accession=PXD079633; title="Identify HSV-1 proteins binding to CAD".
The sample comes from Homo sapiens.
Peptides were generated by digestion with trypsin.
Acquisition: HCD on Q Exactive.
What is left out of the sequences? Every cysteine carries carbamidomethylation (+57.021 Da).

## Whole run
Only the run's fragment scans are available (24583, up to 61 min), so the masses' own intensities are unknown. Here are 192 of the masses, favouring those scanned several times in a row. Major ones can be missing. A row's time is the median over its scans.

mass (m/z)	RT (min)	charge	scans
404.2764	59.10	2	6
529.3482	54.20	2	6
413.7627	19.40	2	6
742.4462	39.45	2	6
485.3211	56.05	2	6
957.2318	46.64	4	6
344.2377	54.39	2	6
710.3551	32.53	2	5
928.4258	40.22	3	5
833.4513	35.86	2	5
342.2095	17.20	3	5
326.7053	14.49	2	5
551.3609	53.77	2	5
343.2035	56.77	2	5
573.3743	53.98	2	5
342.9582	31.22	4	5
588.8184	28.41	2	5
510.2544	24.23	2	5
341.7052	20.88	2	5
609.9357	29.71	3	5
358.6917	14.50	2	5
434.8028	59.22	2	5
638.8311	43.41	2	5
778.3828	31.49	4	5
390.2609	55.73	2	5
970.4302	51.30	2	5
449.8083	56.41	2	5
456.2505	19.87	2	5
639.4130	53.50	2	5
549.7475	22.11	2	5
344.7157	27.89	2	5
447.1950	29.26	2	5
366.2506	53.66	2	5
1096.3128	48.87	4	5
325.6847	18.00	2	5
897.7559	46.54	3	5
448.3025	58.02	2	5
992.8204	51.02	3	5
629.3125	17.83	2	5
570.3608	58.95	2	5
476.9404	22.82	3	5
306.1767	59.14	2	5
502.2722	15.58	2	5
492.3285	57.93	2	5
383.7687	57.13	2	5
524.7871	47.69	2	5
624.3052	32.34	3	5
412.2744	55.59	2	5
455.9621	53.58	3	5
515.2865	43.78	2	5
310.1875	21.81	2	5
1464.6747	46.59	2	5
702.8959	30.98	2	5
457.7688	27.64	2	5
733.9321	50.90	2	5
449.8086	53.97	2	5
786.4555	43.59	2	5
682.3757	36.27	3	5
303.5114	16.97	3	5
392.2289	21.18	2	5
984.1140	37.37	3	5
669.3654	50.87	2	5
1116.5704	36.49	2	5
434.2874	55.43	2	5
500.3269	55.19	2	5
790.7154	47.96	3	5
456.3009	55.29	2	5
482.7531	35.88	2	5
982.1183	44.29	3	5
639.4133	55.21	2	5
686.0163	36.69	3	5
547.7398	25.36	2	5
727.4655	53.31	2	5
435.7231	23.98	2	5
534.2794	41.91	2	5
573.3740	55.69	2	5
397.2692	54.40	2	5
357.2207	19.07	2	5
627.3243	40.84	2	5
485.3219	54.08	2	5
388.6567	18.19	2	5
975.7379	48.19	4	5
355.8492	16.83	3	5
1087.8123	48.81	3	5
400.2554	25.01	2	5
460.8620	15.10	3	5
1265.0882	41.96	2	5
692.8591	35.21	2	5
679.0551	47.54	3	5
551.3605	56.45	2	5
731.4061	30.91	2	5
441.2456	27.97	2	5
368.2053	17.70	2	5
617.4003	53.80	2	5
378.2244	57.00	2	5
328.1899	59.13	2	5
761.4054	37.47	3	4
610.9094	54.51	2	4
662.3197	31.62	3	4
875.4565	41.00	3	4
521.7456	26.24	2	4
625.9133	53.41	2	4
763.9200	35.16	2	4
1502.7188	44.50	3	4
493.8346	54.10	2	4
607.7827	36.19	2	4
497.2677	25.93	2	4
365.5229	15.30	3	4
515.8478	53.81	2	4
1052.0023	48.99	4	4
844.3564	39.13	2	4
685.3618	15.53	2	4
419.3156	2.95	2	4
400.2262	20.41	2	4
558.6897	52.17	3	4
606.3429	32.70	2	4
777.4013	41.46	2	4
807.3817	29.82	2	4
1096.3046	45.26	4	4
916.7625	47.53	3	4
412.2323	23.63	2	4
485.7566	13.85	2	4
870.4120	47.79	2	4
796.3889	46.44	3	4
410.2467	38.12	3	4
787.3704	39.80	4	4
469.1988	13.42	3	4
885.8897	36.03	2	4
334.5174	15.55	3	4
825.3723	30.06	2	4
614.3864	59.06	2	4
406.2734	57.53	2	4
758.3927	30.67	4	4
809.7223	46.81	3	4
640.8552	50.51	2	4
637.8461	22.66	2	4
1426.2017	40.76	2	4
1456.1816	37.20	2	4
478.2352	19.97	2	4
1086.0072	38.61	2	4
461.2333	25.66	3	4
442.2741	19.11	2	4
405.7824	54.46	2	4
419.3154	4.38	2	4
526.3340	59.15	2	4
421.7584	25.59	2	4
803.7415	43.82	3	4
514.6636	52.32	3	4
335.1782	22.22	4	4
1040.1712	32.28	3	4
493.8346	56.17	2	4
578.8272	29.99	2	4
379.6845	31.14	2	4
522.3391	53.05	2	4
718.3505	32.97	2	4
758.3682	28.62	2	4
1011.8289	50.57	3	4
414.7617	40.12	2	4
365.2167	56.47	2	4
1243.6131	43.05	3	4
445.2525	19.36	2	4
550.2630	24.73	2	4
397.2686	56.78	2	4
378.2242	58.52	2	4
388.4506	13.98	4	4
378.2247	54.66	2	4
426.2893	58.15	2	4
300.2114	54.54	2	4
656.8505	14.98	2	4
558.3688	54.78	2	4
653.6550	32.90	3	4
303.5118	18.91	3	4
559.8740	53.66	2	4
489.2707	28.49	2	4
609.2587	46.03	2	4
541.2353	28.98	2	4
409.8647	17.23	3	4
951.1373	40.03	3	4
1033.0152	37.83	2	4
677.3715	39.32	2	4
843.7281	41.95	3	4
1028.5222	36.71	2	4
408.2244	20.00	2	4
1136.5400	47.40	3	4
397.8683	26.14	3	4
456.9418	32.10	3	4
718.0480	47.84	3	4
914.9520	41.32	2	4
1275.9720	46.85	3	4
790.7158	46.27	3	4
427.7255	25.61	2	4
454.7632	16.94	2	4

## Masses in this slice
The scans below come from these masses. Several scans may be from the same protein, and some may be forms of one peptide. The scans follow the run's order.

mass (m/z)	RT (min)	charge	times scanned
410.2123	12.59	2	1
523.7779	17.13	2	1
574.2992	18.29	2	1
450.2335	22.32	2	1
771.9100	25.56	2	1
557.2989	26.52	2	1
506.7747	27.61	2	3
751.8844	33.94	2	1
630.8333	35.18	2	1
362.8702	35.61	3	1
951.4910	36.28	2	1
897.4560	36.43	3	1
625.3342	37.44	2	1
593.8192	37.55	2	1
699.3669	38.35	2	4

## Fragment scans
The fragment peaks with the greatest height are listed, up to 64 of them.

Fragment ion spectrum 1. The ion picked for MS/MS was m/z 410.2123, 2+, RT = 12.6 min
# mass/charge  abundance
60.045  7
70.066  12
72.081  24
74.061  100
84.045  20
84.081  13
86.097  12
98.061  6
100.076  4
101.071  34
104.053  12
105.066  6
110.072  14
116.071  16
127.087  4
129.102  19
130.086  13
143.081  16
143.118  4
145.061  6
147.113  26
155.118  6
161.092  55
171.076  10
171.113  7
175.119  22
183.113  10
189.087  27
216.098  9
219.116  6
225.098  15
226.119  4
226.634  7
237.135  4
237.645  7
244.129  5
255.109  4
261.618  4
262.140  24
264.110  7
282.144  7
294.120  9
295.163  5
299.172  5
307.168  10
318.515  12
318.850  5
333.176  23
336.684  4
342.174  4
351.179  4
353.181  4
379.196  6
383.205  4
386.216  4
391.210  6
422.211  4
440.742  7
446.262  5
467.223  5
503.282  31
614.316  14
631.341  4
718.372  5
Explained peaks: y1 +K at 147.113, y2 +D at 262.140, y3 +A at 333.176, y4 +L at 446.262, y5 +G at 503.282, y6 +Q at 631.341, y7 +S at 718.372, b2 +TS at 189.087, y1-H2O at 129.102, y1-NH3 at 130.086, y2-H2O at 244.129, y6-NH3 at 614.316, y6-H2O 2+ at 307.168, y7-NH3 2+ at 351.179, b2-H2O at 171.076, a1 at 74.061, a2 at 161.092, GL-CO internal at 143.118, GL internal at 171.113, SQ internal at 216.098, QGL internal at 299.172, Imm-S at 60.045, Imm-Q-NH3 at 84.045, Imm-K-NH3 at 84.081, Imm-L/I at 86.097, Imm-Q at 101.071
Proposed peptides:
  TSQGLADK [very high, 99%]
Source protein: Multifunctional protein CAD (CAD, P27708)

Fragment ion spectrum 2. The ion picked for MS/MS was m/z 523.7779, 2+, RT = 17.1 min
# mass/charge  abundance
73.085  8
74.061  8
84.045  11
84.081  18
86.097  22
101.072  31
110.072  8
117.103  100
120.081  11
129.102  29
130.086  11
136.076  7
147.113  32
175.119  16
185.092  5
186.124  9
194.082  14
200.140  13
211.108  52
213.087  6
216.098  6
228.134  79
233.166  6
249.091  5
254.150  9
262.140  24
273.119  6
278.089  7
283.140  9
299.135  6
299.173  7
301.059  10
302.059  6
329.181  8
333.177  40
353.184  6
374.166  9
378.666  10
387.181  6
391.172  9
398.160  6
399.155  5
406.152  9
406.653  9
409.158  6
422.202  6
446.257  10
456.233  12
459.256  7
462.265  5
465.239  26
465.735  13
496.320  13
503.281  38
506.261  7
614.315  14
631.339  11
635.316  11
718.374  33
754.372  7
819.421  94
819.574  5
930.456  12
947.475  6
Relative to scan 1, the neutral mass is about 227.13 Da heavier. Recurring here: that scan's y1, y2, y3, y4, y5, y6 and y7.
Explained peaks: y1 +K at 147.113, y2 +D at 262.140, y3 +A at 333.177, y4 +L at 446.257, y5 +G at 503.281, y6 +Q at 631.339, y7 +S at 718.374, y8 +T at 819.421, y9 +Q at 947.475, b2 +VQ at 228.134, b3 +T at 329.181, y1-H2O at 129.102, y1-NH3 at 130.086, y6-NH3 at 614.315, y9-NH3 at 930.456, y9-H2O 2+ at 465.239, y9-NH3 2+ at 465.735, b2-NH3 at 211.108, a2 at 200.140, SQ internal at 216.098, SQG internal at 273.119, QGL internal at 299.173, TSQG internal at 374.166, Imm-T at 74.061, Imm-Q-NH3 at 84.045, Imm-K-NH3 at 84.081, Imm-L/I at 86.097, Imm-Q at 101.072
Proposed peptides:
  VQTSQGLADK [very high, 99%]
Source protein: Multifunctional protein CAD (CAD, P27708)

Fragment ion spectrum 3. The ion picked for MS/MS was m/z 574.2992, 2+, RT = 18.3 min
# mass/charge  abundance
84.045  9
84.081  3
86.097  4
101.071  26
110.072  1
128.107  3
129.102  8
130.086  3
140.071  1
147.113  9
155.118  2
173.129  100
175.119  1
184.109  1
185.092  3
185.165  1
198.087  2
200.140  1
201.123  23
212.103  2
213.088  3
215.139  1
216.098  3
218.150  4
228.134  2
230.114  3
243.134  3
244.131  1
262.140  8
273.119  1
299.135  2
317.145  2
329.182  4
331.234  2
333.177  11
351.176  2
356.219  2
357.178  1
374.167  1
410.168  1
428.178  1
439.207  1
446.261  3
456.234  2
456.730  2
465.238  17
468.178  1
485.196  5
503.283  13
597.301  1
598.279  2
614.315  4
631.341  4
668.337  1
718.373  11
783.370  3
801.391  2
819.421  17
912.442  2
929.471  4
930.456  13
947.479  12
Against scan 2, this peptide measures about 101.04 Da heavier. Recurring here: that scan's y2, y3, y4, y5, y6, y7, y8 and y9. Shifted by that mass: that scan's b2 to 329.182 (b3 here).
Explained peaks: y1 +K at 147.113, y2 +D at 262.140, y3 +A at 333.177, y4 +L at 446.261, y5 +G at 503.283, y6 +Q at 631.341, y7 +S at 718.373, y8 +T at 819.421, y9 +Q at 947.479, b2 +TV at 201.123, b3 +Q at 329.182, y1-H2O at 129.102, y1-NH3 at 130.086, y2-H2O at 244.131, y6-NH3 at 614.315, y7-NH3 2+ at 351.176, y9-H2O at 929.471, y9-NH3 at 930.456, y9-H2O 2+ at 465.238, a2 at 173.129, SQ-H2O internal at 198.087, VQ-CO internal at 200.140, QT-H2O internal at 212.103, SQ internal at 216.098, VQ internal at 228.134, QT internal at 230.114, SQG internal at 273.119, QTS-H2O internal at 299.135, QTS internal at 317.145, GLAD internal at 357.178, TSQG internal at 374.167, Imm-Q-NH3 at 84.045, Imm-K-NH3 at 84.081, Imm-L/I at 86.097, Imm-Q at 101.071
Proposed peptides:
  TVQTSQGLADK [very high, 99%]
Source protein: Multifunctional protein CAD (CAD, P27708)

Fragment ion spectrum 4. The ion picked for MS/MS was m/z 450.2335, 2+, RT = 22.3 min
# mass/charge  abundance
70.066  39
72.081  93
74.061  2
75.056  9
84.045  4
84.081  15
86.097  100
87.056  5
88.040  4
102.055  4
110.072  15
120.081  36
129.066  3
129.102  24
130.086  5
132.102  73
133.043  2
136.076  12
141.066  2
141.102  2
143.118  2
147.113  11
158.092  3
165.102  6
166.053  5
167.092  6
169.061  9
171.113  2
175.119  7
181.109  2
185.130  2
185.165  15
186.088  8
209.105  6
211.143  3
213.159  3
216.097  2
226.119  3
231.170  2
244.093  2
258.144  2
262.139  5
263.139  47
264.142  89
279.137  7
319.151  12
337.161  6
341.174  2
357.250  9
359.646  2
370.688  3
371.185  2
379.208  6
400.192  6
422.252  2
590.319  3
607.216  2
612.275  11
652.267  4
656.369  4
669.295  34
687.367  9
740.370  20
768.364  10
Explained peaks: y1 +L at 132.102, y2 +V at 231.170, y6 at 656.369, b2 +NE at 244.093, b3 +R at 400.192, b5 +PD at 612.275, b6 +G at 669.295, b7 +V at 768.364, y2-H2O at 213.159, b6-NH3 at 652.267, a1 at 87.056, a2 at 216.097, a7 at 740.370, Imm-P at 70.066, Imm-V at 72.081, Imm-E-H2O at 84.045, Imm-L/I at 86.097, Imm-D at 88.040, Imm-E at 102.055
Proposed peptides:
  NERPDGVL [high, 95%]
Source protein: Multifunctional protein CAD (CAD, P27708)

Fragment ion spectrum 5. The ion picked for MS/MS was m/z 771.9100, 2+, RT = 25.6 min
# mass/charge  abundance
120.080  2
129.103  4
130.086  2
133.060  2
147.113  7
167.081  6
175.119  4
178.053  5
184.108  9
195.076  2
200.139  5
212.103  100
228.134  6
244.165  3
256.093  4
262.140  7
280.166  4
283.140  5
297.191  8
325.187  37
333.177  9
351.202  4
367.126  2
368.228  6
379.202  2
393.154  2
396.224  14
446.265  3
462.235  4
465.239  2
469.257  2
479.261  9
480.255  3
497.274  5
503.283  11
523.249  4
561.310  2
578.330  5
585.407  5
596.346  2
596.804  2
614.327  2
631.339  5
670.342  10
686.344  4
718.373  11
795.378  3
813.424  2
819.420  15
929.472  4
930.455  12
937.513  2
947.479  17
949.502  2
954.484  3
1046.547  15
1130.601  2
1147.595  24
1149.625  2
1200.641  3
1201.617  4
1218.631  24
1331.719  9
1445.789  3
Compared with scan 3, the neutral mass is about 395.22 Da heavier. Recurring here: that scan's y2, y3, y4, y5, y6, y7, y8 and y9.
Explained peaks: y1 +K at 147.113, y2 +D at 262.140, y3 +A at 333.177, y4 +L at 446.265, y5 +G at 503.283, y6 +Q at 631.339, y7 +S at 718.373, y8 +T at 819.420, y9 +Q at 947.479, y10 +V at 1046.547, y11 +T at 1147.595, y12 +A at 1218.631, y13 +I at 1331.719, b2 +PN at 212.103, b3 +I at 325.187, b4 +A at 396.224, b5 +T at 497.274, y1-H2O at 129.103, y1-NH3 at 130.086, y9-H2O at 929.472, y9-NH3 at 930.455, y9-H2O 2+ at 465.239, b2-NH3 at 195.076, b4-NH3 at 379.202, b5-H2O at 479.261, b6-H2O at 578.330, a2 at 184.108, a3 at 297.191, a4 at 368.228, NI-CO internal at 200.139, NI internal at 228.134
Proposed peptides:
  PNIATVQTSQGLADK [very high, 99%]
Source protein: Multifunctional protein CAD (CAD, P27708)

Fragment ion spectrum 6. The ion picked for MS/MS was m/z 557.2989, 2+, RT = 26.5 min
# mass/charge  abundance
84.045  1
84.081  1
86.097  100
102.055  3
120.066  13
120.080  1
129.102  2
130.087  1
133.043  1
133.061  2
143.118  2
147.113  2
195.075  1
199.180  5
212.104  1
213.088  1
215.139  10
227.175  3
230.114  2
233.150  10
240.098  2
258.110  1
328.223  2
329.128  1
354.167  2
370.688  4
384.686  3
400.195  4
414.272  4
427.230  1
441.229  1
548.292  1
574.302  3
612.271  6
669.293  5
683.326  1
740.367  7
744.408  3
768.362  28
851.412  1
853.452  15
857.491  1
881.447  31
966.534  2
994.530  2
Relative to scan 4, the neutral mass is about 214.13 Da heavier. Recurring here: scan 4's b3, b5, b6 and b7.
Explained peaks: y1 +T at 120.066, y2 +L at 233.150, b3 +NER at 400.195, b5 +PD at 612.271, b6 +G at 669.293, b7 +V at 768.362, b7 2+ at 384.686, b8 +L at 881.447, b8 2+ at 441.229, b9 +L at 994.530, y1-H2O at 102.055, y2-H2O at 215.139, y3-H2O at 328.223, a7 at 740.367, a8 at 853.452, a9 at 966.534, parent-H2O 2+ at 548.292, LL-CO internal at 199.180, PD internal at 213.088, LL internal at 227.175, Imm-E-H2O at 84.045, Imm-L/I at 86.097
Proposed peptides:
  NERPDGVLLT [very high, 99%]
Source protein: Multifunctional protein CAD (CAD, P27708)

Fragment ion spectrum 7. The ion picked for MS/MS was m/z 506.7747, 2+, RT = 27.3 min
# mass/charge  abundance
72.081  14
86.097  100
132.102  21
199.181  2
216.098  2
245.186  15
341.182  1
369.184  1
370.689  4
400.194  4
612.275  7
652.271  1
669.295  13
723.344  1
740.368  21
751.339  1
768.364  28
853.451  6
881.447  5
Against scan 6, this peptide measures about 101.05 Da lighter. Shared peaks include that scan's b3, b5, b6, b7 and b8. Shifted by that mass: scan 6's y2 to 132.102 (y1 here).
Explained peaks: y1 +L at 132.102, y2 +L at 245.186, b3 +NER at 400.194, b5 +PD at 612.275, b6 +G at 669.295, b7 +V at 768.364, b8 +L at 881.447, b6-NH3 at 652.271, b7-NH3 at 751.339, a2 at 216.098, a7 at 740.368, a8 at 853.451, Imm-V at 72.081, Imm-L/I at 86.097
Proposed peptides:
  NERPDGVLL [very high, 99%]
Source protein: Multifunctional protein CAD (CAD, P27708)

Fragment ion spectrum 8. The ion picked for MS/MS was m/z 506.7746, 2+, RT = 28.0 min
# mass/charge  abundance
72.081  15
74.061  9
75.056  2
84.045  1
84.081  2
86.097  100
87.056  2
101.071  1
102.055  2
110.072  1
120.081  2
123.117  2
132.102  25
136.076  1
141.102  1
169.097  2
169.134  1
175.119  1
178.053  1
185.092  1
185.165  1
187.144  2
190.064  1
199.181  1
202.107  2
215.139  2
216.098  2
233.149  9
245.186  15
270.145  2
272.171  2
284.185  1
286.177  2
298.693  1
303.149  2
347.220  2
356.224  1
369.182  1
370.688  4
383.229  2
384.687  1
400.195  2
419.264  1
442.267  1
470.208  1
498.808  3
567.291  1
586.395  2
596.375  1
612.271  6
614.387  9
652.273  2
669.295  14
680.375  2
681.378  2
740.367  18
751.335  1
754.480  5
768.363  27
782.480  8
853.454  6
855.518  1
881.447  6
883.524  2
Same precursor as scan 7. Shared peaks include scan 7's b3, b5, b6, b7, b8, y1 and y2.
Explained peaks: y1 +L at 132.102, y2 +L at 245.186, b3 +NER at 400.195, b5 +PD at 612.271, b6 +G at 669.295, b7 +V at 768.363, b7 2+ at 384.687, b8 +L at 881.447, b6-NH3 at 652.273, b7-NH3 at 751.335, a1 at 87.056, a2 at 216.098, a7 at 740.367, a8 at 853.454, Imm-V at 72.081, Imm-E-H2O at 84.045, Imm-L/I at 86.097, Imm-E at 102.055
Proposed peptides:
  NERPDGVLL [high, 95%]
Source protein: Multifunctional protein CAD (CAD, P27708)

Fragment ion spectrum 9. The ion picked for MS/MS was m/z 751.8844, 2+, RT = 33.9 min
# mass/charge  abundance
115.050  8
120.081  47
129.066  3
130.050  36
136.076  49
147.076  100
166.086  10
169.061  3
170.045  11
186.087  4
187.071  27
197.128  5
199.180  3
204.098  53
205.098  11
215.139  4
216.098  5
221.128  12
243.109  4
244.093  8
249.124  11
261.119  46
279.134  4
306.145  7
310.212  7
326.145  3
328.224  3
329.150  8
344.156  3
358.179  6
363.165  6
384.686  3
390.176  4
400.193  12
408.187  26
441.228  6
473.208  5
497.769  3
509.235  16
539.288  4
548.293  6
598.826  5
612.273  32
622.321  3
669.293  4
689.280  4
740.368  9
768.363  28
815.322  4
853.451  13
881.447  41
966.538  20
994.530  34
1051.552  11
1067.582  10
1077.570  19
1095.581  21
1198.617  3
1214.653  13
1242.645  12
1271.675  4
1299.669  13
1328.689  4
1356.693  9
Against scan 6, this peptide measures about 389.17 Da heavier. Recurring here: scan 6's b3, b5, b6, b7, b7 2+, b8, b8 2+ and b9. Moved by the same mass: scan 6's y1 to 509.235 (y5 here), y2 to 622.321 (y6 here).
Explained peaks: y1 +Q at 147.076, y2 +G at 204.098, y3 +G at 261.119, y4 +F at 408.187, y5 +T at 509.235, y6 +L at 622.321, b2 +NE at 244.093, b3 +R at 400.193, b5 +PD at 612.273, b6 +G at 669.293, b7 +V at 768.363, b7 2+ at 384.686, b8 +L at 881.447, b8 2+ at 441.228, b9 +L at 994.530, b9 2+ at 497.769, b10 +T at 1095.581, b10 2+ at 548.293, b11 +F at 1242.645, b12 +G at 1299.669, b13 +G at 1356.693, y1-H2O at 129.066, y1-NH3 at 130.050, y2-H2O at 186.087, y2-NH3 at 187.071, y3-H2O at 243.109, y4-H2O at 390.176, b10-H2O at 1077.570, b10-H2O 2+ at 539.288, a2 at 216.098, a7 at 740.368, a8 at 853.451, a9 at 966.538, a10 at 1067.582, a11 at 1214.653, a12 at 1271.675, a13 at 1328.689, GG internal at 115.050, LT-H2O internal at 197.128, FG internal at 205.098, LT internal at 215.139, TF-CO internal at 221.128, TF internal at 249.124, TFG internal at 306.145, LLT-H2O internal at 310.212, LLT internal at 328.224, TFGG internal at 363.165, Imm-F at 120.081
Proposed peptides:
  NERPDGVLLTFGGQ [very high, 99%]
Source protein: Multifunctional protein CAD (CAD, P27708)

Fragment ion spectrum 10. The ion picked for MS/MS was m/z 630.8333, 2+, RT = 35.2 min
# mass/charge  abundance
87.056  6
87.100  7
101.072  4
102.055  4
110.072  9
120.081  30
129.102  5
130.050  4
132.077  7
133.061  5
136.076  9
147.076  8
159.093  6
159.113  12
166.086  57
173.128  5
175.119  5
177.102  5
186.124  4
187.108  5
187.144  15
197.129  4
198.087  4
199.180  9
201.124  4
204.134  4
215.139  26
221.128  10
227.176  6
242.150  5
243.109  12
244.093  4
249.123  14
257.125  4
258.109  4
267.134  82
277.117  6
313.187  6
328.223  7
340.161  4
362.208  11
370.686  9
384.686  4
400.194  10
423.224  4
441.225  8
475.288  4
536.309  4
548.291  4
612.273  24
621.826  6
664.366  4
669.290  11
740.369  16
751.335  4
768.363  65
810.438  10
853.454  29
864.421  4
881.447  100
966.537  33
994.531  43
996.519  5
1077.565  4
Against scan 6, the neutral mass is about 147.07 Da heavier. Shared peaks include scan 6's b3, b5, b6, b7, b7 2+, b8, b8 2+ and b9. Shifted by that mass: that scan's y1 to 267.134 (y2 here).
Explained peaks: y1 +F at 166.086, y2 +T at 267.134, b2 +NE at 244.093, b3 +R at 400.194, b5 +PD at 612.273, b6 +G at 669.290, b7 +V at 768.363, b7 2+ at 384.686, b8 +L at 881.447, b8 2+ at 441.225, b9 +L at 994.531, b10 2+ +T at 548.291, y2-H2O at 249.123, y3-H2O at 362.208, y4-H2O at 475.288, b7-NH3 at 751.335, b8-NH3 at 864.421, b10-H2O at 1077.565, a1 at 87.056, a7 at 740.369, a8 at 853.454, a9 at 966.537, parent-H2O 2+ at 621.826, LT-CO internal at 187.144, LT-H2O internal at 197.129, LL-CO internal at 199.180, LT internal at 215.139, LL internal at 227.176, LLT internal at 328.223, Imm-E at 102.055, Imm-F at 120.081
Proposed peptides:
  NERPDGVLLTF [very high, 99%]
Source protein: Multifunctional protein CAD (CAD, P27708)

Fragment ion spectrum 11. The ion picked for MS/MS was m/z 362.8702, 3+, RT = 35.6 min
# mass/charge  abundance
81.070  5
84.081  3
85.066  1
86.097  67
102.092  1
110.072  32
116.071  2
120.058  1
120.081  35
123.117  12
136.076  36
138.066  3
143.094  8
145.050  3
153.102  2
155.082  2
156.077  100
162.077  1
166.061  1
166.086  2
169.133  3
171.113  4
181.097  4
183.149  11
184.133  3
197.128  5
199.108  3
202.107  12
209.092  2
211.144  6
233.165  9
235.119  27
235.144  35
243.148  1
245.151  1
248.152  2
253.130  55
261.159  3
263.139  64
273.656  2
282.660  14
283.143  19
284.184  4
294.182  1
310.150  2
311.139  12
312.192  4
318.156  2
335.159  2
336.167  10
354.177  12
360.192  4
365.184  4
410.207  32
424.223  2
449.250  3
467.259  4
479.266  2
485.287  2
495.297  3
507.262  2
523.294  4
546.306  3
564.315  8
Explained peaks: y1 +H at 156.077, y2 +P at 253.130, y3 +T at 354.177, y4 +I at 467.259, y5 +P at 564.315, y5 2+ at 282.660, b2 +VY at 263.139, b3 +F at 410.207, b4 +L at 523.294, y1-H2O at 138.066, y2-H2O at 235.119, y3-H2O at 336.167, y4-H2O at 449.250, y5-H2O at 546.306, y5-H2O 2+ at 273.656, a2 at 235.144, a4 at 495.297, TP-CO internal at 171.113, TP-H2O internal at 181.097, LP-CO internal at 183.149, TP internal at 199.108, LP internal at 211.144, FL-CO internal at 233.165, FL internal at 261.159, YF-CO internal at 283.143, PIT-H2O internal at 294.182, YF internal at 311.139, PIT internal at 312.192, YFL internal at 424.223, Imm-L/I at 86.097, Imm-H at 110.072, Imm-F at 120.081, Imm-Y at 136.076
Proposed peptides:
  VYFLPITPH [very high, 99%]
Source protein: Multifunctional protein CAD (CAD, P27708)

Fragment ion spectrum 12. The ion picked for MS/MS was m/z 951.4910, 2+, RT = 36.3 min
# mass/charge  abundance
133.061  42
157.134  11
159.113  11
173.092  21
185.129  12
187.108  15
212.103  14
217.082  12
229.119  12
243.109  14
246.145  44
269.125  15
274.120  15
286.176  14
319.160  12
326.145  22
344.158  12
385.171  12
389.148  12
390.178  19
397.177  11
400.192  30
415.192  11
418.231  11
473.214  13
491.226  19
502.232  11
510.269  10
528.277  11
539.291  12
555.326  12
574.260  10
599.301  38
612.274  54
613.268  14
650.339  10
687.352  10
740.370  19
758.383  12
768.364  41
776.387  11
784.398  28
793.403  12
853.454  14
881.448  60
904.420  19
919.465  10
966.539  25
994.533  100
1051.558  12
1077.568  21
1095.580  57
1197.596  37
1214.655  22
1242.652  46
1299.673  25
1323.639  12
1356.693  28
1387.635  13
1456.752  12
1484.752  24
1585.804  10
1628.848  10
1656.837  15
Relative to scan 9, this peptide measures about 399.21 Da heavier. Shared peaks include scan 9's b5, b7, b8, b9, b10, b11, b12 and b13.
Explained peaks: y1 +N at 133.061, y2 +L at 246.145, y4 +TA at 418.231, b3 +NER at 400.192, b5 +PD at 612.274, b7 +GV at 768.364, b8 +L at 881.448, b9 +L at 994.533, b10 +T at 1095.580, b11 +F at 1242.652, b12 +G at 1299.673, b12 2+ at 650.339, b13 +G at 1356.693, b14 +Q at 1484.752, b15 +T at 1585.804, b15 2+ at 793.403, b16 +A at 1656.837, y2-NH3 at 229.119, y5-H2O at 528.277, b10-H2O at 1077.568, b10-H2O 2+ at 539.291, b15-H2O 2+ at 784.398, a7 at 740.370, a8 at 853.454, a9 at 966.539, a11 at 1214.655, a14 at 1456.752, a16 at 1628.848, AL-CO internal at 157.134, TA internal at 173.092, AL internal at 185.129, GGQ internal at 243.109, TAL internal at 286.176, GGQT internal at 344.158, FGGQ internal at 390.178
Proposed peptides:
  NERPDGVLLTFGGQTALN [very high, 99%]
Source protein: Multifunctional protein CAD (CAD, P27708)

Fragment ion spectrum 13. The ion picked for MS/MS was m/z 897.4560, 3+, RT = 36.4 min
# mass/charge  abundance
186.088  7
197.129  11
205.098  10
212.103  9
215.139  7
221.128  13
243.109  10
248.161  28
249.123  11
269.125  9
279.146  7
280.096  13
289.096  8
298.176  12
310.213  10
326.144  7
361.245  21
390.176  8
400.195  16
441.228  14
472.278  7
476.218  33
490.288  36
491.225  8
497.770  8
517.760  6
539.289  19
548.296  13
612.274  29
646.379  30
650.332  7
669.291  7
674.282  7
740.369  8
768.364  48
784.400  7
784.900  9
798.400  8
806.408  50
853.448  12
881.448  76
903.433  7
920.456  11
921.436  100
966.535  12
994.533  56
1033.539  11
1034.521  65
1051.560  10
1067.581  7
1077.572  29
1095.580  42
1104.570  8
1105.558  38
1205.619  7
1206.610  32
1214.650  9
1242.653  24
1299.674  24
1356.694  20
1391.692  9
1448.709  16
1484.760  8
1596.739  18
Compared with scan 12, this peptide measures about 788.38 Da heavier. Shared peaks include scan 12's b7, b8, b9, b10, b11, b12, b13 and b14. Shifted by that mass: scan 12's y1 to 921.436 (y8 here), y2 to 1034.521 (y9 here), y4 to 1206.610 (y11 here).
Explained peaks: y2 +TK at 248.161, y3 +L at 361.245, y4 +E at 490.288, y6 +GV at 646.379, y7 +C at 806.408, y8 +N[Deamidated] at 921.436, y9 +L at 1034.521, y9 2+ at 517.760, y10 +A at 1105.558, y11 +T at 1206.610, y13 +GQ at 1391.692, y14 +G at 1448.709, b3 +NER at 400.195, b5 +PD at 612.274, b6 +G at 669.291, b7 +V at 768.364, b8 +L at 881.448, b8 2+ at 441.228, b9 +L at 994.533, b9 2+ at 497.770, b10 +T at 1095.580, b10 2+ at 548.296, b11 +F at 1242.653, b12 +G at 1299.674, b13 +G at 1356.694, b14 +Q at 1484.760, y4-H2O at 472.278, y8-H2O at 903.433, b6-H2O 2+ at 326.144, b10-H2O at 1077.572, b10-H2O 2+ at 539.289, b15-H2O 2+ at 784.400, a7 at 740.369, a8 at 853.448, a9 at 966.535, a10 at 1067.581, a11 at 1214.650, GQ internal at 186.088, LT-H2O internal at 197.129, FG internal at 205.098, LT internal at 215.139, TF-CO internal at 221.128, GGQ internal at 243.109, TF internal at 249.123, FGGQ internal at 390.176, b15-H2O 2+ isotope at 784.900
Proposed peptides:
  NERPDGVLLTFGGQTALN[Deamidated]CGVELTK [very high, 99%]
Source protein: Multifunctional protein CAD (CAD, P27708)

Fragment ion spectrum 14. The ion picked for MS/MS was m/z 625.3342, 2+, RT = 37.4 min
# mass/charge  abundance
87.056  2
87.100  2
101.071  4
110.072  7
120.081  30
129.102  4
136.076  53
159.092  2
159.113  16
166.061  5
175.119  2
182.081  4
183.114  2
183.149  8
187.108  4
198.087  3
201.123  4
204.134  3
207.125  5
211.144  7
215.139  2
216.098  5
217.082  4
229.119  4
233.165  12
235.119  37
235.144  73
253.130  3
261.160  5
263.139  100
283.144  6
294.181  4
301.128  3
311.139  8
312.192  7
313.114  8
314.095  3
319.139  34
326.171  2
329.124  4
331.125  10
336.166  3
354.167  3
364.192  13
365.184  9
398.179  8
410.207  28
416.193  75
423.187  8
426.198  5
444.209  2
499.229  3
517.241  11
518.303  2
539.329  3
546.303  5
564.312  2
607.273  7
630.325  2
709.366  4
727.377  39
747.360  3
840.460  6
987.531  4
Relative to scan 11, this peptide measures about 163.07 Da heavier. The peaks in common include scan 11's b2 and b3. Moved by the same mass: that scan's y1 to 319.139 (y2 here), y2 to 416.193 (y3 here), y3 to 517.241 (y4 here), y4 to 630.325 (y5 here), y5 to 727.377 (y6 here).
Explained peaks: y1 +Y at 182.081, y2 +H at 319.139, y3 +P at 416.193, y4 +T at 517.241, y5 +I at 630.325, y6 +P at 727.377, y6 2+ at 364.192, y7 +L at 840.460, y8 +F at 987.531, b2 +VY at 263.139, b3 +F at 410.207, y2-H2O at 301.128, y3-H2O at 398.179, y4-H2O at 499.229, y6-H2O at 709.366, a2 at 235.144, LP-CO internal at 183.149, PH-CO internal at 207.125, LP internal at 211.144, IT internal at 215.139, FL-CO internal at 233.165, PH internal at 235.119, FL internal at 261.160, YF-CO internal at 283.144, PIT-H2O internal at 294.181, YF internal at 311.139, PIT internal at 312.192, TPH internal at 336.166, PITPH internal at 546.303, Imm-H at 110.072, Imm-F at 120.081, Imm-Y at 136.076
Proposed peptides:
  VYFLPITPHY [very high, 99%]
Source protein: Multifunctional protein CAD (CAD, P27708)

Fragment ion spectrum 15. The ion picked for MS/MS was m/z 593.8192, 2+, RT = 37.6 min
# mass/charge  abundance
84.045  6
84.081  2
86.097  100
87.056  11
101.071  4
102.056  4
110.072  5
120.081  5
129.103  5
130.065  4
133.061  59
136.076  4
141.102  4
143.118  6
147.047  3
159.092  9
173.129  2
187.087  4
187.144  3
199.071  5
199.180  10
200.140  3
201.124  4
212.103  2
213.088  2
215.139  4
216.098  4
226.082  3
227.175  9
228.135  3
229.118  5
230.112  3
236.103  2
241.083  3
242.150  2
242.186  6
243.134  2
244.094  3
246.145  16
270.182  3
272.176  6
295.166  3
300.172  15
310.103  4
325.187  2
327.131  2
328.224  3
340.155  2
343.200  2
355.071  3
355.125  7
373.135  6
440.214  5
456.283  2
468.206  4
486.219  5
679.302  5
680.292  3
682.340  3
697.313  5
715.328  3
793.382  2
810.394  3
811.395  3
Explained peaks: y1 +N at 133.061, y2 +I at 246.145, b3 +EEN at 373.135, b4 +I at 486.219, b6 +QT at 715.328, y2-H2O at 228.135, y2-NH3 at 229.118, b2-H2O at 241.083, b3-H2O at 355.125, b4-H2O at 468.206, b6-H2O at 697.313, b7-H2O at 810.394, a1 at 102.056, TL-CO internal at 187.144, LL-CO internal at 199.180, QT-H2O internal at 212.103, TL internal at 215.139, EN-CO internal at 216.098, EN-H2O internal at 226.082, LL internal at 227.175, QT internal at 230.112, IQ internal at 242.150, EN internal at 244.094, IQT-H2O internal at 325.187, TLL internal at 328.224, IQT internal at 343.200, IQTL internal at 456.283, Imm-E-H2O at 84.045, Imm-L/I at 86.097, Imm-N at 87.056, Imm-Q at 101.071, b7-H2O isotope at 811.395
Proposed peptides:
  EENIQTLLIN [very high, 99%]
Source protein: Multifunctional protein CAD (CAD, P27708)

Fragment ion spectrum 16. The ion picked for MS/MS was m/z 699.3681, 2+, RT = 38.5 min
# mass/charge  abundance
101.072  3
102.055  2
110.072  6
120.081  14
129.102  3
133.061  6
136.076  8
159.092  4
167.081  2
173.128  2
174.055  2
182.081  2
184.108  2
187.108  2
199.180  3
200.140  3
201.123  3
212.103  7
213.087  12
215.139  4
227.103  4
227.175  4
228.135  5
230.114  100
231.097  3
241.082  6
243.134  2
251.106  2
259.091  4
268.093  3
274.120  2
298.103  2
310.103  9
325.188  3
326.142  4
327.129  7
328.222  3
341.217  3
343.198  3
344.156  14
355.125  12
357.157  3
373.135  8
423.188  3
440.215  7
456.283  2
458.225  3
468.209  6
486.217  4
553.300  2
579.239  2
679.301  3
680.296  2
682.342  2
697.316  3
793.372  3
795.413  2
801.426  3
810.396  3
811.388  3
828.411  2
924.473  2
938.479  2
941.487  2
Against scan 15, this peptide measures about 211.10 Da heavier. Recurring here: that scan's b3, b4 and y1.
Explained peaks: y1 +N at 133.061, y2 +P at 230.114, y3 +N at 344.156, b2 +EE at 259.091, b3 +N at 373.135, b4 +I at 486.217, b7 +QTL at 828.411, b8 +L at 941.487, y2-H2O at 212.103, y2-NH3 at 213.087, y3-NH3 at 327.129, y4-NH3 at 440.215, y5-NH3 at 553.300, b2-H2O at 241.082, b3-H2O at 355.125, b4-H2O at 468.209, b6-H2O at 697.316, b7-H2O at 810.396, b7-NH3 at 811.388, b8-NH3 at 924.473, a1 at 102.055, a2 at 231.097, a4 at 458.225, LL-CO internal at 199.180, NI-CO internal at 200.140, TL internal at 215.139, LL internal at 227.175, NI internal at 228.135, INP internal at 325.188, TLL internal at 328.222, LIN internal at 341.217, IQT internal at 343.198, IQTL internal at 456.283, Imm-Q at 101.072
Proposed peptides:
  EENIQTLLINPN [very high, 99%]
Source protein: Multifunctional protein CAD (CAD, P27708)

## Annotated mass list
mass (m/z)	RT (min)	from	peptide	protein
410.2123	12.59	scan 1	TSQGLADK	CAD
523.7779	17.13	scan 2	VQTSQGLADK	CAD
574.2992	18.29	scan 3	TVQTSQGLADK	CAD
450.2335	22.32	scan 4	NERPDGVL	CAD
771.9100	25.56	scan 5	PNIATVQTSQGLADK	CAD
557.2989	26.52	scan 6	NERPDGVLLT	CAD
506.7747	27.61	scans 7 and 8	NERPDGVLL	CAD
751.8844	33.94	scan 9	NERPDGVLLTFGGQ	CAD
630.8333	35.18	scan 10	NERPDGVLLTF	CAD
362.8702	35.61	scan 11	VYFLPITPH	CAD
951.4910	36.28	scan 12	NERPDGVLLTFGGQTALN	CAD
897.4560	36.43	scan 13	NERPDGVLLTFGGQTALN[Deamidated]CGVELTK	CAD
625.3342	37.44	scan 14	VYFLPITPHY	CAD
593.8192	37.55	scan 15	EENIQTLLIN	CAD
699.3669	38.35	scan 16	EENIQTLLINPN	CAD

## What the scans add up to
- Scans 1, 2, 3, 4, 5, 6, 7, 8, 9, 10, 11, 12, 13, 14, 15 and 16: 15 peptides of Multifunctional protein CAD (CAD, P27708). These scans cover residues 425-459 and 466-490 of its 2225 residues.